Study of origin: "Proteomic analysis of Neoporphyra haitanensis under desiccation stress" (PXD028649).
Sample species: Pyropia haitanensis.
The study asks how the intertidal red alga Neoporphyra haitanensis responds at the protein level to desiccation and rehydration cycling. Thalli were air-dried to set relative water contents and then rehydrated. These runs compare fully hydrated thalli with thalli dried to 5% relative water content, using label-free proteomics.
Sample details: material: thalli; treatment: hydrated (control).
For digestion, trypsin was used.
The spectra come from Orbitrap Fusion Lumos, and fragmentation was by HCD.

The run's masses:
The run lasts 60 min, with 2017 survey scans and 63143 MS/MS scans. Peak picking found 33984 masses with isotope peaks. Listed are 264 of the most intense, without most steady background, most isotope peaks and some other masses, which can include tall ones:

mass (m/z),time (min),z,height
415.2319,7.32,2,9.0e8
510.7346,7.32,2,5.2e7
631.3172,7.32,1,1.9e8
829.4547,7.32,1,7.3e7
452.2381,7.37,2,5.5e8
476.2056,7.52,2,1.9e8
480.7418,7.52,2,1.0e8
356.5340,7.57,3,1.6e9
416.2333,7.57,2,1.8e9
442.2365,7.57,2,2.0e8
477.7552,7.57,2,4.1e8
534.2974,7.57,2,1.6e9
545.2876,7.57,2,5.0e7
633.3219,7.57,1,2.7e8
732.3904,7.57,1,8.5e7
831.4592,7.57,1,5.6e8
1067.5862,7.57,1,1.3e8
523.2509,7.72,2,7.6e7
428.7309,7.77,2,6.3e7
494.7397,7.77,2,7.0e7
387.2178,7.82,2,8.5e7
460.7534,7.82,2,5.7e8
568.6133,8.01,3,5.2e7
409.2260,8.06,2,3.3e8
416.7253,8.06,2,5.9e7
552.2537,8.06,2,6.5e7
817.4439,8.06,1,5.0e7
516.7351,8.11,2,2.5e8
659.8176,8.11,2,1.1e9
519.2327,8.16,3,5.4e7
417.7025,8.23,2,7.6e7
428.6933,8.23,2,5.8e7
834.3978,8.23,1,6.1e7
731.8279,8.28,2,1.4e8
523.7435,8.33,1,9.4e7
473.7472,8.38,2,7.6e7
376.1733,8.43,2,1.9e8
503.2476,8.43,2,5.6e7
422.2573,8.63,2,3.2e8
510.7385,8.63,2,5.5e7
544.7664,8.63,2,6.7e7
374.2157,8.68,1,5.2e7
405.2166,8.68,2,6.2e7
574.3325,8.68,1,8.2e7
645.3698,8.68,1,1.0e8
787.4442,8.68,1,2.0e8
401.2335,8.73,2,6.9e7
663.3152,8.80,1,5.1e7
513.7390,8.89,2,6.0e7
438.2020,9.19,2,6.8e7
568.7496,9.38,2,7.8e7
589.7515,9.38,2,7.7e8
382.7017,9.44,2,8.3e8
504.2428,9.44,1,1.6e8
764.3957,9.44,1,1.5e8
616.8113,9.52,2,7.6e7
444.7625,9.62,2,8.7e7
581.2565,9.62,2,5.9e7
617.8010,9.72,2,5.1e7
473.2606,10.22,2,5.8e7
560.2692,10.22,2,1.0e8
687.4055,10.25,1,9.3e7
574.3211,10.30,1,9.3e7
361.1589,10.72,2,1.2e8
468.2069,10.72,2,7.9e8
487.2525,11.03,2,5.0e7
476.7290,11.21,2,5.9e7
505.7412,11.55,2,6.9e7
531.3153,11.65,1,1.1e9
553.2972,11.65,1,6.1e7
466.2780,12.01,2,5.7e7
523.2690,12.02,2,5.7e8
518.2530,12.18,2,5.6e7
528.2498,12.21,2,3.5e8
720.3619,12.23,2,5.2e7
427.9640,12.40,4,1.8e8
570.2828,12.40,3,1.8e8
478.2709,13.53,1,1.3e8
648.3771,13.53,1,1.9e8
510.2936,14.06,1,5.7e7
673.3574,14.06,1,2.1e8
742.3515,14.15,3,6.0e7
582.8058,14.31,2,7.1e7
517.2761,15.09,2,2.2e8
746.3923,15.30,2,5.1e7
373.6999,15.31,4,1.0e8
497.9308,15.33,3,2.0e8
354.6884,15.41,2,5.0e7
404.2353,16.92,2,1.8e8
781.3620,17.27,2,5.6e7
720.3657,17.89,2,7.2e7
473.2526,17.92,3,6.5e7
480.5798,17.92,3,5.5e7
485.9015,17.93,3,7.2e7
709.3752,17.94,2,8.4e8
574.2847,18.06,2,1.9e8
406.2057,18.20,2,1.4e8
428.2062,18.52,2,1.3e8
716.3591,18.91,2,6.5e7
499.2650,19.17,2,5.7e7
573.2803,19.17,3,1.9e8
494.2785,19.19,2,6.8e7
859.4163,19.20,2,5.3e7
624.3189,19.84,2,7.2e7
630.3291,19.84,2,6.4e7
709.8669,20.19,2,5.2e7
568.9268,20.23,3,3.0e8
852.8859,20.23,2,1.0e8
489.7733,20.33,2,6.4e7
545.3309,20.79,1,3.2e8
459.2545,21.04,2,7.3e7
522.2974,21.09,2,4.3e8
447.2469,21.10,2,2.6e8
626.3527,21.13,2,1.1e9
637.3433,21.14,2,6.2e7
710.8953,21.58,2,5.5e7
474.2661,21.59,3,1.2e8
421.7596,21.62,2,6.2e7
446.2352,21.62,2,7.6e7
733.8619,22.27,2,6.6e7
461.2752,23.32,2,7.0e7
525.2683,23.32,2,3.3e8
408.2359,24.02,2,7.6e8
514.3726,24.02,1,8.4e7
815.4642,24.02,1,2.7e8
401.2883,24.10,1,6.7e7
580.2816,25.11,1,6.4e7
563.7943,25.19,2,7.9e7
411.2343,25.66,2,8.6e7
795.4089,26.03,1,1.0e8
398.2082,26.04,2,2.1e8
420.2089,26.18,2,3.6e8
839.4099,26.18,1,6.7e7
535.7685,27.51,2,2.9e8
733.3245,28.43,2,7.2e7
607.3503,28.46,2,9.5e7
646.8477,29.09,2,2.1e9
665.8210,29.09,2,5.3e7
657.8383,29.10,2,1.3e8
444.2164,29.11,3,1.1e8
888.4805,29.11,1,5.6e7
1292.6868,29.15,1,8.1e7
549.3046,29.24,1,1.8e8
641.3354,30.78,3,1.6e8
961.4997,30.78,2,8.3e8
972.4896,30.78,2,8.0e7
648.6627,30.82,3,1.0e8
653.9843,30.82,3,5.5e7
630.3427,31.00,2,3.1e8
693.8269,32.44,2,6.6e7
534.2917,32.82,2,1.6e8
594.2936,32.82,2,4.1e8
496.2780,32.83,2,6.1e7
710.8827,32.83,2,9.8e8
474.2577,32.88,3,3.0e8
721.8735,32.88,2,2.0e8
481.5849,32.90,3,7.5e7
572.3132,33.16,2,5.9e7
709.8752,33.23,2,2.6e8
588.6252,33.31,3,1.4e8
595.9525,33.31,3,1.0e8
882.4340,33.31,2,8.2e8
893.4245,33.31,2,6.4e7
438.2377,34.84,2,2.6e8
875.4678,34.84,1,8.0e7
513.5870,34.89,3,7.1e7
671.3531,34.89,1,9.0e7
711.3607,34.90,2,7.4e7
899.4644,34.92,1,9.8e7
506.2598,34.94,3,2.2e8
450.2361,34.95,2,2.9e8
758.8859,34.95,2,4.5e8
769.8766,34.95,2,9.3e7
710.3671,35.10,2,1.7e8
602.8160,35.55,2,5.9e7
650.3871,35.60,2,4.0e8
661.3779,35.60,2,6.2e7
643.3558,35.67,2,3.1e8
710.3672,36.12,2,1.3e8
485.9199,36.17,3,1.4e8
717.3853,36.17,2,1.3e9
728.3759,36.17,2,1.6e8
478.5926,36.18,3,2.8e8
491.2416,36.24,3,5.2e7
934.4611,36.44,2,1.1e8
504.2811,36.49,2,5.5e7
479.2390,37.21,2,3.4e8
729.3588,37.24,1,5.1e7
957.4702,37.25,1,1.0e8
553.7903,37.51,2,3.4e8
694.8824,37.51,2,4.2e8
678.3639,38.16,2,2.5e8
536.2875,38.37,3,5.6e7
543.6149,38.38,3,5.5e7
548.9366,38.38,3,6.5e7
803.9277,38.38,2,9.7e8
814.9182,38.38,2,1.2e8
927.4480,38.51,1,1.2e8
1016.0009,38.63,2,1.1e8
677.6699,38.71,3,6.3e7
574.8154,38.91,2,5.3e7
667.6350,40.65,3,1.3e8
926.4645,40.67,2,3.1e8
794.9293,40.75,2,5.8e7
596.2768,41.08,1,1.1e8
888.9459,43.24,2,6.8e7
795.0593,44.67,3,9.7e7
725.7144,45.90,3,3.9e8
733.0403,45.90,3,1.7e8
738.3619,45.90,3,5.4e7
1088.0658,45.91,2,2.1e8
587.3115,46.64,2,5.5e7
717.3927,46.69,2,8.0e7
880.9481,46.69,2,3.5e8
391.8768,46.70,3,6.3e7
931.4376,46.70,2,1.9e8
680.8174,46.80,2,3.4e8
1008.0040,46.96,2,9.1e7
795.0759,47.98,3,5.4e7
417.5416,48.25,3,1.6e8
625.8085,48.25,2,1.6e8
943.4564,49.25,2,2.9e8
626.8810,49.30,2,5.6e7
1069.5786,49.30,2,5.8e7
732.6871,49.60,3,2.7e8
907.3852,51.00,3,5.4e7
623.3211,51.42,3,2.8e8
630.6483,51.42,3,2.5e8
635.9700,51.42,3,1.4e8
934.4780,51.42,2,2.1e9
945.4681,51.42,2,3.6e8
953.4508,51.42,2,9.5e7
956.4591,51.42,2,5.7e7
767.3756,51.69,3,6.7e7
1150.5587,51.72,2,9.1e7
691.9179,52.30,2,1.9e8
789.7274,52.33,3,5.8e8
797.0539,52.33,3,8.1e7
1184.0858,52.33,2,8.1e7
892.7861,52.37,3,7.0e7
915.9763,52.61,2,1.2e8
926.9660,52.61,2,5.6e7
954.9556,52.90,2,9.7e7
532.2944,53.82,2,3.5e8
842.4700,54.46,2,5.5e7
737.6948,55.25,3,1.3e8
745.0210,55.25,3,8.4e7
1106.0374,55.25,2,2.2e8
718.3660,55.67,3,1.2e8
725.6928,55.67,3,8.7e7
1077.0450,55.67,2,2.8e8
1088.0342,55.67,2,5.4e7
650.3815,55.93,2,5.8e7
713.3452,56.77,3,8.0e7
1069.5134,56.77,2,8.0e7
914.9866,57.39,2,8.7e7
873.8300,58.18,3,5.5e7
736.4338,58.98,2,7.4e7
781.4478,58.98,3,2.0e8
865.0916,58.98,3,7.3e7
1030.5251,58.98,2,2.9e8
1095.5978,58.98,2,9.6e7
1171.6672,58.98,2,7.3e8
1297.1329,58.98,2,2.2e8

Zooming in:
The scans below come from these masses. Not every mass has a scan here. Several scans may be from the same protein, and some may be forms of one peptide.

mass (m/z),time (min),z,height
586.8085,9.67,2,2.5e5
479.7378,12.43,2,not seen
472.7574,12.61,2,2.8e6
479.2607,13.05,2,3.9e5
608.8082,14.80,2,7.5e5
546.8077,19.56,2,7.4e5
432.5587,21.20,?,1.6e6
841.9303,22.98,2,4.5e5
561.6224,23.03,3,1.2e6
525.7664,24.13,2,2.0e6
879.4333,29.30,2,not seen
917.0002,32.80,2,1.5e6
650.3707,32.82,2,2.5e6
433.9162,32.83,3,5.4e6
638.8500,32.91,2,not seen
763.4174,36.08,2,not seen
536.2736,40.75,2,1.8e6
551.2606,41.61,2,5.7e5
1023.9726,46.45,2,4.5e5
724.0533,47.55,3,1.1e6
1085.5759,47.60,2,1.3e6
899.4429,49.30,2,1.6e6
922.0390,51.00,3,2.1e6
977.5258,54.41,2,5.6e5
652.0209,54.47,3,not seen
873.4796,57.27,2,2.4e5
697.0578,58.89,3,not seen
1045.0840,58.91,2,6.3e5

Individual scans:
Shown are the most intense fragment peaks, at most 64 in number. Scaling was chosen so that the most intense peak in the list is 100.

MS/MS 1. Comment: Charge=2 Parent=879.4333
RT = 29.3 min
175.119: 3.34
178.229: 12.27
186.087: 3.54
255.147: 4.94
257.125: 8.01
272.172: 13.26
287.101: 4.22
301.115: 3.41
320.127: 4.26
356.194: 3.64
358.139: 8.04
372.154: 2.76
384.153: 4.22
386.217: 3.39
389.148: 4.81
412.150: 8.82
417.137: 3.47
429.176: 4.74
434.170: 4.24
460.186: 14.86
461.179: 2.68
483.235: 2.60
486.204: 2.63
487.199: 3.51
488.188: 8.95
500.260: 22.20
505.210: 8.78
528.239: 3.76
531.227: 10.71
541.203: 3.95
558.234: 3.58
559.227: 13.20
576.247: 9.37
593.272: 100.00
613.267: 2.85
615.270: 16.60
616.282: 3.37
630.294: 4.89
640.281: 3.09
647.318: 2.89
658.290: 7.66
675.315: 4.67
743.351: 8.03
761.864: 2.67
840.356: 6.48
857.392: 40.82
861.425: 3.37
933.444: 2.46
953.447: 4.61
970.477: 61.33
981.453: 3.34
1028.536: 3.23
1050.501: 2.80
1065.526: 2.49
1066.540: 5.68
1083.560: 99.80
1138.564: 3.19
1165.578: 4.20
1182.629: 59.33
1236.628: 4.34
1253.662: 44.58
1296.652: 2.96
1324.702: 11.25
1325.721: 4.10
Peptide: FGDNAAVIINQDNNPR (0.99)
From: Large ribosomal subunit protein uL14c (rpl14, M9PRS7, Pyropia haitanensis)
Fragment ions: 175.119 y1, 186.087 internal NA, 255.147 y2-NH3, 257.125 internal NAA, 272.172 y2, 287.101 internal GDN, 301.115 internal DNA, 320.127 b3, 356.194 internal INQ, 358.139 internal NQD, 372.154 internal DNAA, 386.217 y3, 417.137 b4-NH3, 434.170 b4, 483.235 y4-NH3, 487.199 b5-H2O, 500.260 y4, 505.210 b5, 558.234 b6-H2O, 576.247 b6, 647.318 a7, 658.290 b7-NH3, 675.315 b7, 743.351 y6, 840.356 y7-NH3, 857.392 y7, 953.447 y8-NH3, 970.477 y8, 1066.540 y9-NH3, 1083.560 y9, 1182.629 y10, 1236.628 y11-NH3, 1253.662 y11, 1324.702 y12

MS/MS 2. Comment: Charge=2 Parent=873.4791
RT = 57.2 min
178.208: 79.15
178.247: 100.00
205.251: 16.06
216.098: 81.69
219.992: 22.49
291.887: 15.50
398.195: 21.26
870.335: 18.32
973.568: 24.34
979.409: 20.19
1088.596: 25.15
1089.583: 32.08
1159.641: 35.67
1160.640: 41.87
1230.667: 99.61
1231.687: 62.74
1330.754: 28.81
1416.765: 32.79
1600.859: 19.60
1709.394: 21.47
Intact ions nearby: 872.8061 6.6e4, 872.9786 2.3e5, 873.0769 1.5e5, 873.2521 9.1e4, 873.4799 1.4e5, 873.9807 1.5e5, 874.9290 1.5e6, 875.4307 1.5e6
Peptide: TNLSVAADVTTAAELLR with an M+1 precursor (0.90)
From: Uncharacterized protein (I4F81_005279, A0ACC3BXS2, Pyropia yezoensis)
Fragment ions: 216.098 b2, 973.568 y9, 1088.596 y10, 1159.641 y11, 1160.640 y11 M+1, 1230.667 y12, 1416.765 y14

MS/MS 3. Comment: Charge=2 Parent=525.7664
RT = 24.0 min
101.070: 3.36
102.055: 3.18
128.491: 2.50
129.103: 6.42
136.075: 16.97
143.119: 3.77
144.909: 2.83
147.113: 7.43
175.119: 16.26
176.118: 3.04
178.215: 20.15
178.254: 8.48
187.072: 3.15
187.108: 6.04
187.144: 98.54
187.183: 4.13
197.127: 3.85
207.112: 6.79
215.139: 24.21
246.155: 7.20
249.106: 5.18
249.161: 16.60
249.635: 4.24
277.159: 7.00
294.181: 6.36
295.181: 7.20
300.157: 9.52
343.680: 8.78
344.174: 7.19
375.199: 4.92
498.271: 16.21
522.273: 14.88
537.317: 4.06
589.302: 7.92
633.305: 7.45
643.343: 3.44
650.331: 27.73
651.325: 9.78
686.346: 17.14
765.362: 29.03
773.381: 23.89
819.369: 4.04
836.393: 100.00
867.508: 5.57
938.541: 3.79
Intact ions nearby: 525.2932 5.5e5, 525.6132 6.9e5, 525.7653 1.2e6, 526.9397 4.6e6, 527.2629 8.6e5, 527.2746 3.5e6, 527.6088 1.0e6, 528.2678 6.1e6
Peptide: TLADQFEAR (0.99)
From: Uncharacterized protein (I4F81_006937, A0ACC3C2N2, Pyropia yezoensis)
Fragment ions: 101.070 imm. Q, 102.055 imm. E, 175.119 y1, 187.072 internal AD, 187.144 a2, 197.127 b2-H2O, 215.139 b2, 246.155 y2, 300.157 internal LAD, 375.199 y3, 522.273 y4, 633.305 y5-NH3, 650.331 y5, 765.362 y6, 819.369 y7-NH3, 836.393 y7

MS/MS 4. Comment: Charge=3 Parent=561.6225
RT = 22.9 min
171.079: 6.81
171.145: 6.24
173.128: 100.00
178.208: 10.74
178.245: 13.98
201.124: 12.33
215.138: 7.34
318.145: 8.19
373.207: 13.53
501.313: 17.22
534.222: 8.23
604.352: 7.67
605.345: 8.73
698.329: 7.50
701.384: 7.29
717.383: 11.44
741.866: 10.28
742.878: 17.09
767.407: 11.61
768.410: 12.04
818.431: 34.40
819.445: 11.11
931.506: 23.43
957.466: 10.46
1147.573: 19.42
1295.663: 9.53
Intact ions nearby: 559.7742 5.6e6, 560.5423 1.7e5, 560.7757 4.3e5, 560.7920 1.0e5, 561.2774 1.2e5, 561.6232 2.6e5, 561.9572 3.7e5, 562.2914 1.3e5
Peptide: TVSTFSEITTDKPEK (0.99)
From: Large ribosomal subunit protein uL2c (rpl2, Q1XDH7, Pyropia yezoensis)
Fragment ions: 173.128 a2, 201.124 b2, 215.138 internal IT, 373.207 y3, 501.313 y4, 717.383 y6, 741.866 y13++, 818.431 y7, 931.506 y8, 1147.573 y10

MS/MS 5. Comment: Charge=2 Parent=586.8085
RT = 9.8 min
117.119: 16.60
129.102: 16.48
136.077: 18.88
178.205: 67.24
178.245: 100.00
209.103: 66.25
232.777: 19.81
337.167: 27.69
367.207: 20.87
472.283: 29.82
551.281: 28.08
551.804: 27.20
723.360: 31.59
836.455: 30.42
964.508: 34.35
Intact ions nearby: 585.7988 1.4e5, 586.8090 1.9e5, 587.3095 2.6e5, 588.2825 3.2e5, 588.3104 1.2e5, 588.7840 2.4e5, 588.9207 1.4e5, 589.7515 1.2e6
Peptide: AHQLVQEGYK (0.90)
From: Uncharacterized protein (I4F81_005572, A0ACC3BZM5, Pyropia yezoensis)
Fragment ions: 129.102 y1-H2O, 136.077 imm. Y, 209.103 b2, 337.167 b3, 551.281 y9++, 723.360 y6, 836.455 y7, 964.508 y8

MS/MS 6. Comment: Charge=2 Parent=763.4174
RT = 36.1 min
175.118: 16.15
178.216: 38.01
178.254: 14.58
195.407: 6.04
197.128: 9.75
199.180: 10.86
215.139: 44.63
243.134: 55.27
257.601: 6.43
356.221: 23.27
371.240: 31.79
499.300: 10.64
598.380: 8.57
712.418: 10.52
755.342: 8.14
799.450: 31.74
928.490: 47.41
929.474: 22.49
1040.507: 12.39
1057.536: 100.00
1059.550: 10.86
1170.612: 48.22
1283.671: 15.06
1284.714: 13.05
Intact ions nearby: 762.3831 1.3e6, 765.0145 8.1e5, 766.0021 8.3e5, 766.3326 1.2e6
Peptide: ELLIEESNVQPVR (0.99)
From: Uncharacterized protein (I4F81_005572, A0ACC3BZM5, Pyropia yezoensis)
Fragment ions: 175.118 y1, 197.128 internal PV, 215.139 a2, 243.134 b2, 356.221 b3, 371.240 y3, 499.300 y4, 712.418 y6, 799.450 y7, 928.490 y8, 1040.507 y9-NH3, 1057.536 y9, 1170.612 y10, 1283.671 y11

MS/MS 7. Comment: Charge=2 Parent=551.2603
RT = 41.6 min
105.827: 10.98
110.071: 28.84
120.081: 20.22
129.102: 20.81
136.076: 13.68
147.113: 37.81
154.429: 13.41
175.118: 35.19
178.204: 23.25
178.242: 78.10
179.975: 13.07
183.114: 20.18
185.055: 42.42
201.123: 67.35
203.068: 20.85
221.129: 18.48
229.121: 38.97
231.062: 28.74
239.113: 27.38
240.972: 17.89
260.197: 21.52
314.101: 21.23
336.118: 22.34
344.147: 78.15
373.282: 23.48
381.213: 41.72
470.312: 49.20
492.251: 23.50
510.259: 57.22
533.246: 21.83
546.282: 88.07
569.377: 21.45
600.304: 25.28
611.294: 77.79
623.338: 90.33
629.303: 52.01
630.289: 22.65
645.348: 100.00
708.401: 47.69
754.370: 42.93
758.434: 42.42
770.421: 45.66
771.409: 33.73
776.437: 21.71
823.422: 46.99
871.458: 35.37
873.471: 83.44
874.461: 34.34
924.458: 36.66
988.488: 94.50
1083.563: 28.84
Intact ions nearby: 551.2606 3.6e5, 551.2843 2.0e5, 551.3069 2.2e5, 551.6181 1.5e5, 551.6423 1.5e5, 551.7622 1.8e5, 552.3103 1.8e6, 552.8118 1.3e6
Peptide: DDTFIESFK (0.98)
From: Uncharacterized protein (I4F81_006401, A0ACC3C211, Pyropia yezoensis)
Fragment ions: 120.081 imm. F, 129.102 y1-H2O, 147.113 y1, 203.068 a2, 231.062 b2, 314.101 b3-H2O, 381.213 y3, 492.251 y4-H2O, 510.259 y4, 623.338 y5, 770.421 y6, 871.458 y7

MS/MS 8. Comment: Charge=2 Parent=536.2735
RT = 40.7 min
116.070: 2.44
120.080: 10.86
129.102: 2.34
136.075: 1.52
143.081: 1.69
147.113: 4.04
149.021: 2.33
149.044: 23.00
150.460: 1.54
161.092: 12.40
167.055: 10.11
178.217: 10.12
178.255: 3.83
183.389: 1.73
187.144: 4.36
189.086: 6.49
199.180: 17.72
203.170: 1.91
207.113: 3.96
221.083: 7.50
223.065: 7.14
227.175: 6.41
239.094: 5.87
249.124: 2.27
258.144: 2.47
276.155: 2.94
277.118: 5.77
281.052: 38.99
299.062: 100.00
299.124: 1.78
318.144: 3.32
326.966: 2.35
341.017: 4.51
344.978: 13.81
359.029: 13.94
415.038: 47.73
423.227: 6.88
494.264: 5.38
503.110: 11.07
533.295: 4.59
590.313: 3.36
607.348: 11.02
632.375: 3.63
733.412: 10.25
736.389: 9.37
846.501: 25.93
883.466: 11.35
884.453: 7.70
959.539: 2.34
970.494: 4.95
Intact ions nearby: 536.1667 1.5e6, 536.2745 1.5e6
Peptide: TSFELAFEK (0.99)
From: Uncharacterized protein (I4F81_000125, A0ACC3BJ22, Pyropia yezoensis)
Fragment ions: 120.080 imm. F, 129.102 y1-H2O, 147.113 y1, 161.092 a2, 189.086 b2, 258.144 y2-H2O, 276.155 y2, 318.144 b3-H2O, 423.227 y3, 494.264 y4, 590.313 y5-NH3, 607.348 y5, 736.389 y6, 883.466 y7, 970.494 y8

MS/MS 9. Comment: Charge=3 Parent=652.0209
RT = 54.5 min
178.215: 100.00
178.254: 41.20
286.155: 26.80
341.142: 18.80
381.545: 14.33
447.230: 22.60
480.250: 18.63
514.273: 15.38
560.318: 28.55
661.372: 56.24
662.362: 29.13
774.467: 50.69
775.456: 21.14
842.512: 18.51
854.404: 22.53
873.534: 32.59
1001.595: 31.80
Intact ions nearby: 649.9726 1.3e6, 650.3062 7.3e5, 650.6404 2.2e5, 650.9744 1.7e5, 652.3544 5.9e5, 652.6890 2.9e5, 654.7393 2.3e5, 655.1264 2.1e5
Peptide: VWLDPNEVQVITLANSR (0.90)
From: Uncharacterized protein (I4F81_006937, A0ACC3C2N2, Pyropia yezoensis)
Fragment ions: 286.155 b2, 447.230 y4, 514.273 b4, 560.318 y5, 661.372 y6, 854.404 b7

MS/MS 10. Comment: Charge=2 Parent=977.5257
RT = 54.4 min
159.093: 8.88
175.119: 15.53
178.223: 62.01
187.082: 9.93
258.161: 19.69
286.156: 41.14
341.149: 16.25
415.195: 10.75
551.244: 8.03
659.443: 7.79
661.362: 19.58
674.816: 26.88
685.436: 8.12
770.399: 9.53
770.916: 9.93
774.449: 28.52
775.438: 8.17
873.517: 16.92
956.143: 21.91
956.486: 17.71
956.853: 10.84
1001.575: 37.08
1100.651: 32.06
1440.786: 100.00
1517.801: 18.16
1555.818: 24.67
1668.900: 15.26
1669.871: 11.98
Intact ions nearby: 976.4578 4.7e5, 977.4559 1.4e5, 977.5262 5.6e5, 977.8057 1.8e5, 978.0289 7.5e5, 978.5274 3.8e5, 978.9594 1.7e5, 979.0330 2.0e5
Peptide: VWLDPNEVQVITLANSR (0.99)
From: Uncharacterized protein (I4F81_006937, A0ACC3C2N2, Pyropia yezoensis)
Fragment ions: 159.093 imm. W, 175.119 y1, 258.161 a2, 286.156 b2, 341.149 internal PNE, 661.362 y6, 774.449 y7, 873.517 y8, 1001.575 y9, 1100.651 y10, 1440.786 y13, 1555.818 y14, 1668.900 y15

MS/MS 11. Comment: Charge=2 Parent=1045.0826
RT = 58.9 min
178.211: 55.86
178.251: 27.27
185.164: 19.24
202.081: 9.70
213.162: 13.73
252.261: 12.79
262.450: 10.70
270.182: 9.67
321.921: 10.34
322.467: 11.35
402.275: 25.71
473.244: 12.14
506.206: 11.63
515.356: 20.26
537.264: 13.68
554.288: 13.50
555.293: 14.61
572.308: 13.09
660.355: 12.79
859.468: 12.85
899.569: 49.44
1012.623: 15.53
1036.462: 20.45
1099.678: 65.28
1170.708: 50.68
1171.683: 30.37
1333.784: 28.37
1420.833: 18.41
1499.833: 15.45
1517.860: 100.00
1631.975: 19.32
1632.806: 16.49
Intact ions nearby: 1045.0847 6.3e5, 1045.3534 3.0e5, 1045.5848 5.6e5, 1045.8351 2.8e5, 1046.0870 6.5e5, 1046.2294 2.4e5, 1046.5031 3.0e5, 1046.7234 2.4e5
Peptide: VLGTSNPSYASIGDVIIGVVK (0.99)
From: Large ribosomal subunit protein uL14c (rpl14, M9PRS7, Pyropia haitanensis)
Fragment ions: 185.164 a2, 213.162 b2, 270.182 b3, 402.275 y4, 515.356 y5, 554.288 b6-H2O, 572.308 b6, 899.569 y9, 1099.678 y11, 1170.708 y12, 1333.784 y13, 1420.833 y14, 1499.833 y15-H2O, 1517.860 y15

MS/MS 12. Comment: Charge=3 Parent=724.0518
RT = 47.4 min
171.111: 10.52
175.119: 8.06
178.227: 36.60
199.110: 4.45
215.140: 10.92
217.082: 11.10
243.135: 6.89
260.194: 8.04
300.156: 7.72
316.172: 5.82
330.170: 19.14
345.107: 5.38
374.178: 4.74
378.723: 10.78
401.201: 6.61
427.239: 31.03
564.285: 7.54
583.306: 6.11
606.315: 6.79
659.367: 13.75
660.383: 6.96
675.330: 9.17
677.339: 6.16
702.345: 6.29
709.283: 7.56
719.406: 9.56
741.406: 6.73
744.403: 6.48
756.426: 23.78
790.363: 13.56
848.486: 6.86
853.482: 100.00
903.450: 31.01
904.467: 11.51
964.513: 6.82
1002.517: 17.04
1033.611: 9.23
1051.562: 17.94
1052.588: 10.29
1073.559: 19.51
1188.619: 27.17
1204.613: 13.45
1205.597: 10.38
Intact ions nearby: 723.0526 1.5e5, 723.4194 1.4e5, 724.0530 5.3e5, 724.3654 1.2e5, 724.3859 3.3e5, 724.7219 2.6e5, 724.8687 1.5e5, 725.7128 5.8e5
Peptide: TDLAYLASLGNPTPPPTAAATK (0.90)
From: Uncharacterized protein (I4F81_007821, A0ACC3C5Z6, Pyropia yezoensis)
Fragment ions: 171.111 internal LG, 217.082 b2, 300.156 internal DLA, 330.170 b3, 378.723 y8++, 401.201 b4, 427.239 y9++, 583.306 y12++, 659.367 y7, 677.339 b6, 756.426 y8, 853.482 y9, 1051.562 y11, 1204.613 y13-H2O, 1205.597 y13-NH3

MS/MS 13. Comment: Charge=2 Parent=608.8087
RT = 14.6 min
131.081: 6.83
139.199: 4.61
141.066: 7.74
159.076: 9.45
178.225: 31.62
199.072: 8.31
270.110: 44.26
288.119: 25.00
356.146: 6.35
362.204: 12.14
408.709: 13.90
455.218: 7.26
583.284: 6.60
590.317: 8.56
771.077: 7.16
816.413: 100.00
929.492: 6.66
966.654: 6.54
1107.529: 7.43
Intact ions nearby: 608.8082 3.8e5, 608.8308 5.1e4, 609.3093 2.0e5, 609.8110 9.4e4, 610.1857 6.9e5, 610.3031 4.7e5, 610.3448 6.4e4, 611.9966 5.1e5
Peptide: ASEIPEEVQSK (0.99)
From: Uncharacterized protein (I4F81_012604, A0ACC3CIZ3, Pyropia yezoensis)
Fragment ions: 131.081 a2, 141.066 b2-H2O, 159.076 b2, 270.110 b3-H2O, 288.119 b3, 356.146 internal PEE, 362.204 y3, 408.709 y7++, 590.317 y5, 816.413 y7, 929.492 y8

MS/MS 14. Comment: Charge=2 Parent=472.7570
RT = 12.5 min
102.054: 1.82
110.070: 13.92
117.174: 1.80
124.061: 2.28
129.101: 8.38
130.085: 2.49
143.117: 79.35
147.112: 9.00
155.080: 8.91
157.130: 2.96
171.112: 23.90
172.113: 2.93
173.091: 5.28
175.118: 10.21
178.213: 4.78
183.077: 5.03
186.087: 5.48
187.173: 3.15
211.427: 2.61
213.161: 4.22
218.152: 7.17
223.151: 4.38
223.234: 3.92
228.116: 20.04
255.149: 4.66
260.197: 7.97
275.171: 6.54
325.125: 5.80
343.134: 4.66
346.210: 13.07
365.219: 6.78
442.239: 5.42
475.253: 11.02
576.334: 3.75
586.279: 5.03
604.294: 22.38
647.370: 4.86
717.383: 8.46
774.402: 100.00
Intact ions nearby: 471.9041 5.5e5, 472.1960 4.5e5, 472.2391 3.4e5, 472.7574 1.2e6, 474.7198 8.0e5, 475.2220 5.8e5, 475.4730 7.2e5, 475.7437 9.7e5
Peptide: AVGLEEAGAK (0.99)
From: Uncharacterized protein (I4F81_010684, A0ACC3CDZ8, Pyropia yezoensis)
Fragment ions: 102.054 imm. E, 129.101 y1-H2O, 130.085 y1-NH3, 143.117 a2, 147.112 y1, 171.112 b2, 218.152 y2, 275.171 y3, 346.210 y4, 475.253 y5, 586.279 y6-H2O, 604.294 y6, 717.383 y7, 774.402 y8

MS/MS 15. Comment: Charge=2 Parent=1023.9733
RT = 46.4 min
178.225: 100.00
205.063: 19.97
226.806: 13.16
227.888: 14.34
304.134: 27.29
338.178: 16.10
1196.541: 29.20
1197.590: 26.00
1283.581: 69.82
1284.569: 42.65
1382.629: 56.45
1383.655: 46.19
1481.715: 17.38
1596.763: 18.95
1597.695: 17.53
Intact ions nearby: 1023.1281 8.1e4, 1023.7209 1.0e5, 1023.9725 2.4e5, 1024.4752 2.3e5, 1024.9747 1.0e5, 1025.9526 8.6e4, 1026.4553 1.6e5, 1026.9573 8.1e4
Peptide: GM[Oxidation]VFDVVSGEEITEAEYR (0.90)
From: Uncharacterized protein (I4F81_010684, A0ACC3CDZ8, Pyropia yezoensis)
Fragment ions: 205.063 b2, 304.134 b3, 338.178 y2, 1196.541 y10, 1283.581 y11, 1382.629 y12, 1481.715 y13, 1596.763 y14

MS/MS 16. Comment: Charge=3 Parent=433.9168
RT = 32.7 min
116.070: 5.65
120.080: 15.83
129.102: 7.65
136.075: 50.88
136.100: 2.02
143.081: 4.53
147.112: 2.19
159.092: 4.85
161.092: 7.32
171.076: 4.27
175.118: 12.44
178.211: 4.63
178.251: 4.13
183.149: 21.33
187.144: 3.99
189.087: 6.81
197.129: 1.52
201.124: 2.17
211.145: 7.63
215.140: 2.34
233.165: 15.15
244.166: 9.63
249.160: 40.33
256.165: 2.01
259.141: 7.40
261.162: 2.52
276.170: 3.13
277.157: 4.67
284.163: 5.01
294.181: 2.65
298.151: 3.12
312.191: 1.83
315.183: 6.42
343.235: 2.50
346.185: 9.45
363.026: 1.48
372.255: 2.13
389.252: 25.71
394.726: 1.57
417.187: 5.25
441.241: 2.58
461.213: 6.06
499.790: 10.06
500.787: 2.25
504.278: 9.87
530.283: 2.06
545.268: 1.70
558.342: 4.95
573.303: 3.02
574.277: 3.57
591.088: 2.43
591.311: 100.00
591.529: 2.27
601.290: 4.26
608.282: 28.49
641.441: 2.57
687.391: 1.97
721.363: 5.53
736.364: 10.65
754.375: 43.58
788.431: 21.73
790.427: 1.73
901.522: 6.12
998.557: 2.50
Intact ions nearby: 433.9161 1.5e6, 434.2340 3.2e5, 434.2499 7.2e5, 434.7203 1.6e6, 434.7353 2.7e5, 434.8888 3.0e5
Peptide: STLPITEWKPK (0.99)
From: Uncharacterized protein (I4F81_007821, A0ACC3C5Z6, Pyropia yezoensis)
Fragment ions: 129.102 y1-H2O, 147.112 y1, 159.092 imm. W, 161.092 a2, 171.076 b2-H2O, 189.087 b2, 244.166 y2, 284.163 b3-H2O, 372.255 y3, 394.726 y6++, 499.790 y8++, 558.342 y4, 687.391 y5, 788.431 y6, 901.522 y7, 998.557 y8

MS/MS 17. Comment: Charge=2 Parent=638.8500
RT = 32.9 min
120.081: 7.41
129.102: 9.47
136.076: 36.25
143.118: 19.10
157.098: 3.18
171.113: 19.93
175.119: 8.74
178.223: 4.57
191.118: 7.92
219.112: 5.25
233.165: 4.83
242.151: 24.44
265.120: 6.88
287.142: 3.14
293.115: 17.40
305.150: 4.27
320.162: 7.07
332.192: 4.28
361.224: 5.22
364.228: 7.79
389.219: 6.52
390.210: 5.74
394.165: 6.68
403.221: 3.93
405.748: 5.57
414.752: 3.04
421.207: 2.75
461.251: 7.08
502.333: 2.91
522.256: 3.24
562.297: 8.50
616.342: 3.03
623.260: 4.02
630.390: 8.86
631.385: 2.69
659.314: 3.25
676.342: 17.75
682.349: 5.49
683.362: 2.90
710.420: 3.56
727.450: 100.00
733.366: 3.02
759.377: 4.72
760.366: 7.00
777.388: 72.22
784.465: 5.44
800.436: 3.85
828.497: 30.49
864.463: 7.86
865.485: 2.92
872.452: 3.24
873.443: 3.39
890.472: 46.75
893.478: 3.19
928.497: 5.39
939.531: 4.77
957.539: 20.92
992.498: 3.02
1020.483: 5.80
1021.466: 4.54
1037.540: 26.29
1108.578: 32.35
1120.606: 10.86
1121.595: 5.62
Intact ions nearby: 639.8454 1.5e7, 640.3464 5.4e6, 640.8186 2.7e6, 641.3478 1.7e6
Peptide: GVYETPGATILR (0.99)
From: Uncharacterized protein (I4F81_006401, A0ACC3C211, Pyropia yezoensis)
Fragment ions: 129.102 a2, 136.076 imm. Y, 157.098 b2, 175.119 y1, 320.162 b3, 364.228 y7++, 394.165 internal YET, 405.748 y8-H2O++, 414.752 y8++, 502.333 y4, 630.390 y6, 710.420 y7-NH3, 727.450 y7, 828.497 y8, 939.531 y9-H2O, 957.539 y9, 1120.606 y10

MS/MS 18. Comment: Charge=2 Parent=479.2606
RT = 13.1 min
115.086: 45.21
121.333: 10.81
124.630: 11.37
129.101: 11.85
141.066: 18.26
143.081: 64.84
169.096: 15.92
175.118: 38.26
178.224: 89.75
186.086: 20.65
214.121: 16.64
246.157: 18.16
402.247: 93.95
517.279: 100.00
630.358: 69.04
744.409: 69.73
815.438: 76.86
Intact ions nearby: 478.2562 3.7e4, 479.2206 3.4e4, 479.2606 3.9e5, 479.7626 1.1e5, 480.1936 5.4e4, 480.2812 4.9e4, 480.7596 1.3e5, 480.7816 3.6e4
Peptide: AAANLDGVAR (0.99)
From: Uncharacterized protein (I4F81_005034, A0ACC3BX44, Pyropia yezoensis)
Fragment ions: 115.086 a2, 143.081 b2, 175.118 y1, 186.086 internal AN, 214.121 b3, 246.157 y2, 402.247 y4, 517.279 y5, 630.358 y6, 744.409 y7, 815.438 y8

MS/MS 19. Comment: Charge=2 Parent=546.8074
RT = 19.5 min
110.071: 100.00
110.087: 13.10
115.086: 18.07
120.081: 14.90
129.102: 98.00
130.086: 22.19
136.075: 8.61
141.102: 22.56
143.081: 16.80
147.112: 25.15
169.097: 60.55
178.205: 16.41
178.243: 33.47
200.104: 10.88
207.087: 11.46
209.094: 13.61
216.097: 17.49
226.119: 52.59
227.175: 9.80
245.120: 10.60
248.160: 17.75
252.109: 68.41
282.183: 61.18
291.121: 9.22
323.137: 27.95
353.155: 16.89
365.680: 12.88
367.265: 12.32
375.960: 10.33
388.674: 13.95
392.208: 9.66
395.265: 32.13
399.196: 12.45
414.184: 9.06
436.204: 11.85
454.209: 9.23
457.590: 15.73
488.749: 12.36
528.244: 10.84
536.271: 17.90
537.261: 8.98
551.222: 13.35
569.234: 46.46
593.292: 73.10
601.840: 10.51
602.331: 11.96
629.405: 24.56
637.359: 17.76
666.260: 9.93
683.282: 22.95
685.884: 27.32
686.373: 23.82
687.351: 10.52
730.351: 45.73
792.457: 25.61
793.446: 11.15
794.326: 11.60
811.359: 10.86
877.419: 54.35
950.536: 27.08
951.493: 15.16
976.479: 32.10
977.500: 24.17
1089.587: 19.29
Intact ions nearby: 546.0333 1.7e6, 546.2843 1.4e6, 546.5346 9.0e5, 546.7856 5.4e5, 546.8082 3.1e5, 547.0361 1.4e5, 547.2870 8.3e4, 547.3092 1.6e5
Peptide: AAGTYAQIVAK (0.90)
From: Large ribosomal subunit protein uL2c (rpl2, Q1XDH7, Pyropia yezoensis)
Fragment ions: 115.086 a2, 129.102 y1-H2O, 130.086 y1-NH3, 136.075 imm. Y, 143.081 b2, 147.112 y1, 200.104 b3, 629.405 y6, 792.457 y7, 950.536 y9

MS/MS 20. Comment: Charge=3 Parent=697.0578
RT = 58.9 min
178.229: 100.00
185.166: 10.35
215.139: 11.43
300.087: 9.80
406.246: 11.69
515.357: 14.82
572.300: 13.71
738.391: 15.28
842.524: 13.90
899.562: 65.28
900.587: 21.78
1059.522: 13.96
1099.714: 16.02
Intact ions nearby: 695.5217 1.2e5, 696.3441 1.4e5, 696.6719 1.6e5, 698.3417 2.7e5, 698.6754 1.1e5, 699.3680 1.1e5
Same neutral mass as scan 11, at another charge and at about the same time. Recurring here: that scan's b6, y5 and y9.
Peptide: VLGTSNPSYASIGDVIIGVVK (0.60)
From: Large ribosomal subunit protein uL14c (rpl14, M9PRS7, Pyropia haitanensis), if the peptide is right
Fragment ions: 185.166 a2, 515.357 y5, 572.300 b6, 738.391 b8-H2O, 842.524 y8, 899.562 y9, 1059.522 b11-H2O

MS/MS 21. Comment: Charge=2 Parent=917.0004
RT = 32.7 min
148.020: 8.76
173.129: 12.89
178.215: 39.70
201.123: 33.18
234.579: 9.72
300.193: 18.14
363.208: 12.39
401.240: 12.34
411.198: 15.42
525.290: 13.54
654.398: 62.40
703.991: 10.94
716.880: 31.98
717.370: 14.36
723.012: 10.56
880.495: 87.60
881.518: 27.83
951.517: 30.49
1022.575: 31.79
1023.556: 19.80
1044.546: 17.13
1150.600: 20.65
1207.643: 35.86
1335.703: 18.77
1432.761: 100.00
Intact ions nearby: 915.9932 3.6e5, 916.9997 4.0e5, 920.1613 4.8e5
Peptide: SLVTPGAGGAAAPEPPATLR (0.99)
From: Uncharacterized protein (I4F81_004505, A0ACC3BWM0, Pyropia yezoensis)
Fragment ions: 173.129 a2, 201.123 b2, 300.193 b3, 401.240 b4, 411.198 internal PGAGGA, 654.398 y6, 716.880 y16++, 880.495 y8, 951.517 y9, 1022.575 y10, 1150.600 y12, 1207.643 y13, 1335.703 y15, 1432.761 y16

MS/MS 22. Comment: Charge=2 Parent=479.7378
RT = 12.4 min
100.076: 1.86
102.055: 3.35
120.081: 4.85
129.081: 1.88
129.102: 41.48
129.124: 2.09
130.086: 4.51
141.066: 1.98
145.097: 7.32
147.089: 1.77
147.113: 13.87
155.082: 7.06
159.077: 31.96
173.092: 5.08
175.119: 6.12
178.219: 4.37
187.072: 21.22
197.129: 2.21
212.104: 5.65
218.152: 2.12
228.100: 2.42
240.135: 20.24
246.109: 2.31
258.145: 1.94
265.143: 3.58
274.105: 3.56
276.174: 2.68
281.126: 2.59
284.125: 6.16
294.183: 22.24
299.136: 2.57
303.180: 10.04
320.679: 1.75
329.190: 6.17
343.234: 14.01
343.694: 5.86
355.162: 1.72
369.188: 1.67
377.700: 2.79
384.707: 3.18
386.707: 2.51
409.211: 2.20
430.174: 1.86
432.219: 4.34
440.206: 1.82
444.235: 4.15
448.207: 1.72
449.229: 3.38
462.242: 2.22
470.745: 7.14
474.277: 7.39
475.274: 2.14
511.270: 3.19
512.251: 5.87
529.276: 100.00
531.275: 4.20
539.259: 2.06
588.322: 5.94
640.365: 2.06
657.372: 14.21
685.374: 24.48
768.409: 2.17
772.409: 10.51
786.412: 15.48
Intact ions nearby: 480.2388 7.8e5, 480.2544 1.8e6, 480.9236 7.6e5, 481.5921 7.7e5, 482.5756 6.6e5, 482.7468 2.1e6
Peptide: DASPNMPVK (0.99)
From: Large ribosomal subunit protein uL14c (rpl14, M9PRS7, Pyropia haitanensis)
Fragment ions: 129.102 y1-H2O, 130.086 y1-NH3, 147.113 y1, 159.077 a2, 187.072 b2, 246.109 a3, 274.105 b3, 281.126 internal SPN-H2O, 299.136 internal SPN, 343.234 y3, 377.700 y7-H2O++, 386.707 y7++, 474.277 y4, 588.322 y5, 685.374 y6, 772.409 y7

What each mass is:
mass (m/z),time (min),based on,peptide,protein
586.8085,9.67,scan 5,AHQLVQEGYK,Uncharacterized protein (A0ACC3BZM5)
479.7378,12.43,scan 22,DASPNMPVK,rpl14
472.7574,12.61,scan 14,AVGLEEAGAK,Uncharacterized protein (A0ACC3CDZ8)
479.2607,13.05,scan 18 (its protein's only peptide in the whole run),AAANLDGVAR,Uncharacterized protein (A0ACC3BX44) (rests on one peptide)
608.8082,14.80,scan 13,ASEIPEEVQSK,Uncharacterized protein (A0ACC3CIZ3)
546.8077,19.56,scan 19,AAGTYAQIVAK,rpl2
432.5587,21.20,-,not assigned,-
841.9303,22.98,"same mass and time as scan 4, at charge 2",TVSTFSEITTDKPEK,rpl2
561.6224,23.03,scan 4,TVSTFSEITTDKPEK,rpl2
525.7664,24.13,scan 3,TLADQFEAR,Uncharacterized protein (A0ACC3C2N2)
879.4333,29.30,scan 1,FGDNAAVIINQDNNPR,rpl14
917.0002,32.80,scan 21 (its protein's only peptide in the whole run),SLVTPGAGGAAAPEPPATLR,Uncharacterized protein (A0ACC3BWM0) (rests on one peptide)
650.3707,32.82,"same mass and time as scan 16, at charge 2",STLPITEWKPK,Uncharacterized protein (A0ACC3C5Z6)
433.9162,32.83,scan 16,STLPITEWKPK,Uncharacterized protein (A0ACC3C5Z6)
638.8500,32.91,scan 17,GVYETPGATILR,Uncharacterized protein (A0ACC3C211)
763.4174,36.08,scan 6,ELLIEESNVQPVR,Uncharacterized protein (A0ACC3BZM5)
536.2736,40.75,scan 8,TSFELAFEK,Uncharacterized protein (A0ACC3BJ22)
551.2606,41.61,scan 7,DDTFIESFK,Uncharacterized protein (A0ACC3C211)
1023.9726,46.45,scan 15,GM[Oxidation]VFDVVSGEEITEAEYR,Uncharacterized protein (A0ACC3CDZ8)
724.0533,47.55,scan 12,TDLAYLASLGNPTPPPTAAATK,Uncharacterized protein (A0ACC3C5Z6)
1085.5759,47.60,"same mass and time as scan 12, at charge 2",TDLAYLASLGNPTPPPTAAATK,Uncharacterized protein (A0ACC3C5Z6)
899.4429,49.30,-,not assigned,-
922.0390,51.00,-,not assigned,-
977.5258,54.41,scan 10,VWLDPNEVQVITLANSR,Uncharacterized protein (A0ACC3C2N2)
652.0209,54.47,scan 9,VWLDPNEVQVITLANSR,Uncharacterized protein (A0ACC3C2N2)
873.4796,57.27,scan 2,TNLSVAADVTTAAELLR with an M+1 precursor,Uncharacterized protein (A0ACC3BXS2)
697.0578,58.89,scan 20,VLGTSNPSYASIGDVIIGVVK (uncertain),"rpl14, if the peptide is right"
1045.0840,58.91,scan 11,VLGTSNPSYASIGDVIIGVVK,rpl14

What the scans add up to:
- Scans 1, 11 and 22: 3 peptides of Large ribosomal subunit protein uL14c (rpl14, M9PRS7, Pyropia haitanensis). These scans cover residues 24-53 and 79-94 of its 122 residues. Scan 20 may belong here too.
- Scans 3, 9 and 10: 2 peptides of Uncharacterized protein (I4F81_006937, A0ACC3C2N2, Pyropia yezoensis). These scans cover residues 22-38 and 154-162 of its 203 residues.
- Scans 4 and 19: 2 peptides of Large ribosomal subunit protein uL2c (rpl2, Q1XDH7, Pyropia yezoensis). These scans cover residues 17-31 and 157-167 of its 293 residues.
- Scans 5 and 6: 2 peptides of Uncharacterized protein (I4F81_005572, A0ACC3BZM5, Pyropia yezoensis). These scans cover residues 32-44 and 196-205 of its 267 residues.
- Scans 7 and 17: 2 peptides of Uncharacterized protein (I4F81_006401, A0ACC3C211, Pyropia yezoensis). These scans cover residues 169-177 and 302-313 of its 461 residues.
- Scans 12 and 16: 2 peptides of Uncharacterized protein (I4F81_007821, A0ACC3C5Z6, Pyropia yezoensis). These scans cover residues 103-113 and 161-182 of its 286 residues.
- Scans 14 and 15: 2 peptides of Uncharacterized protein (I4F81_010684, A0ACC3CDZ8, Pyropia yezoensis). These scans cover residues 246-255 and 409-426 of its 549 residues.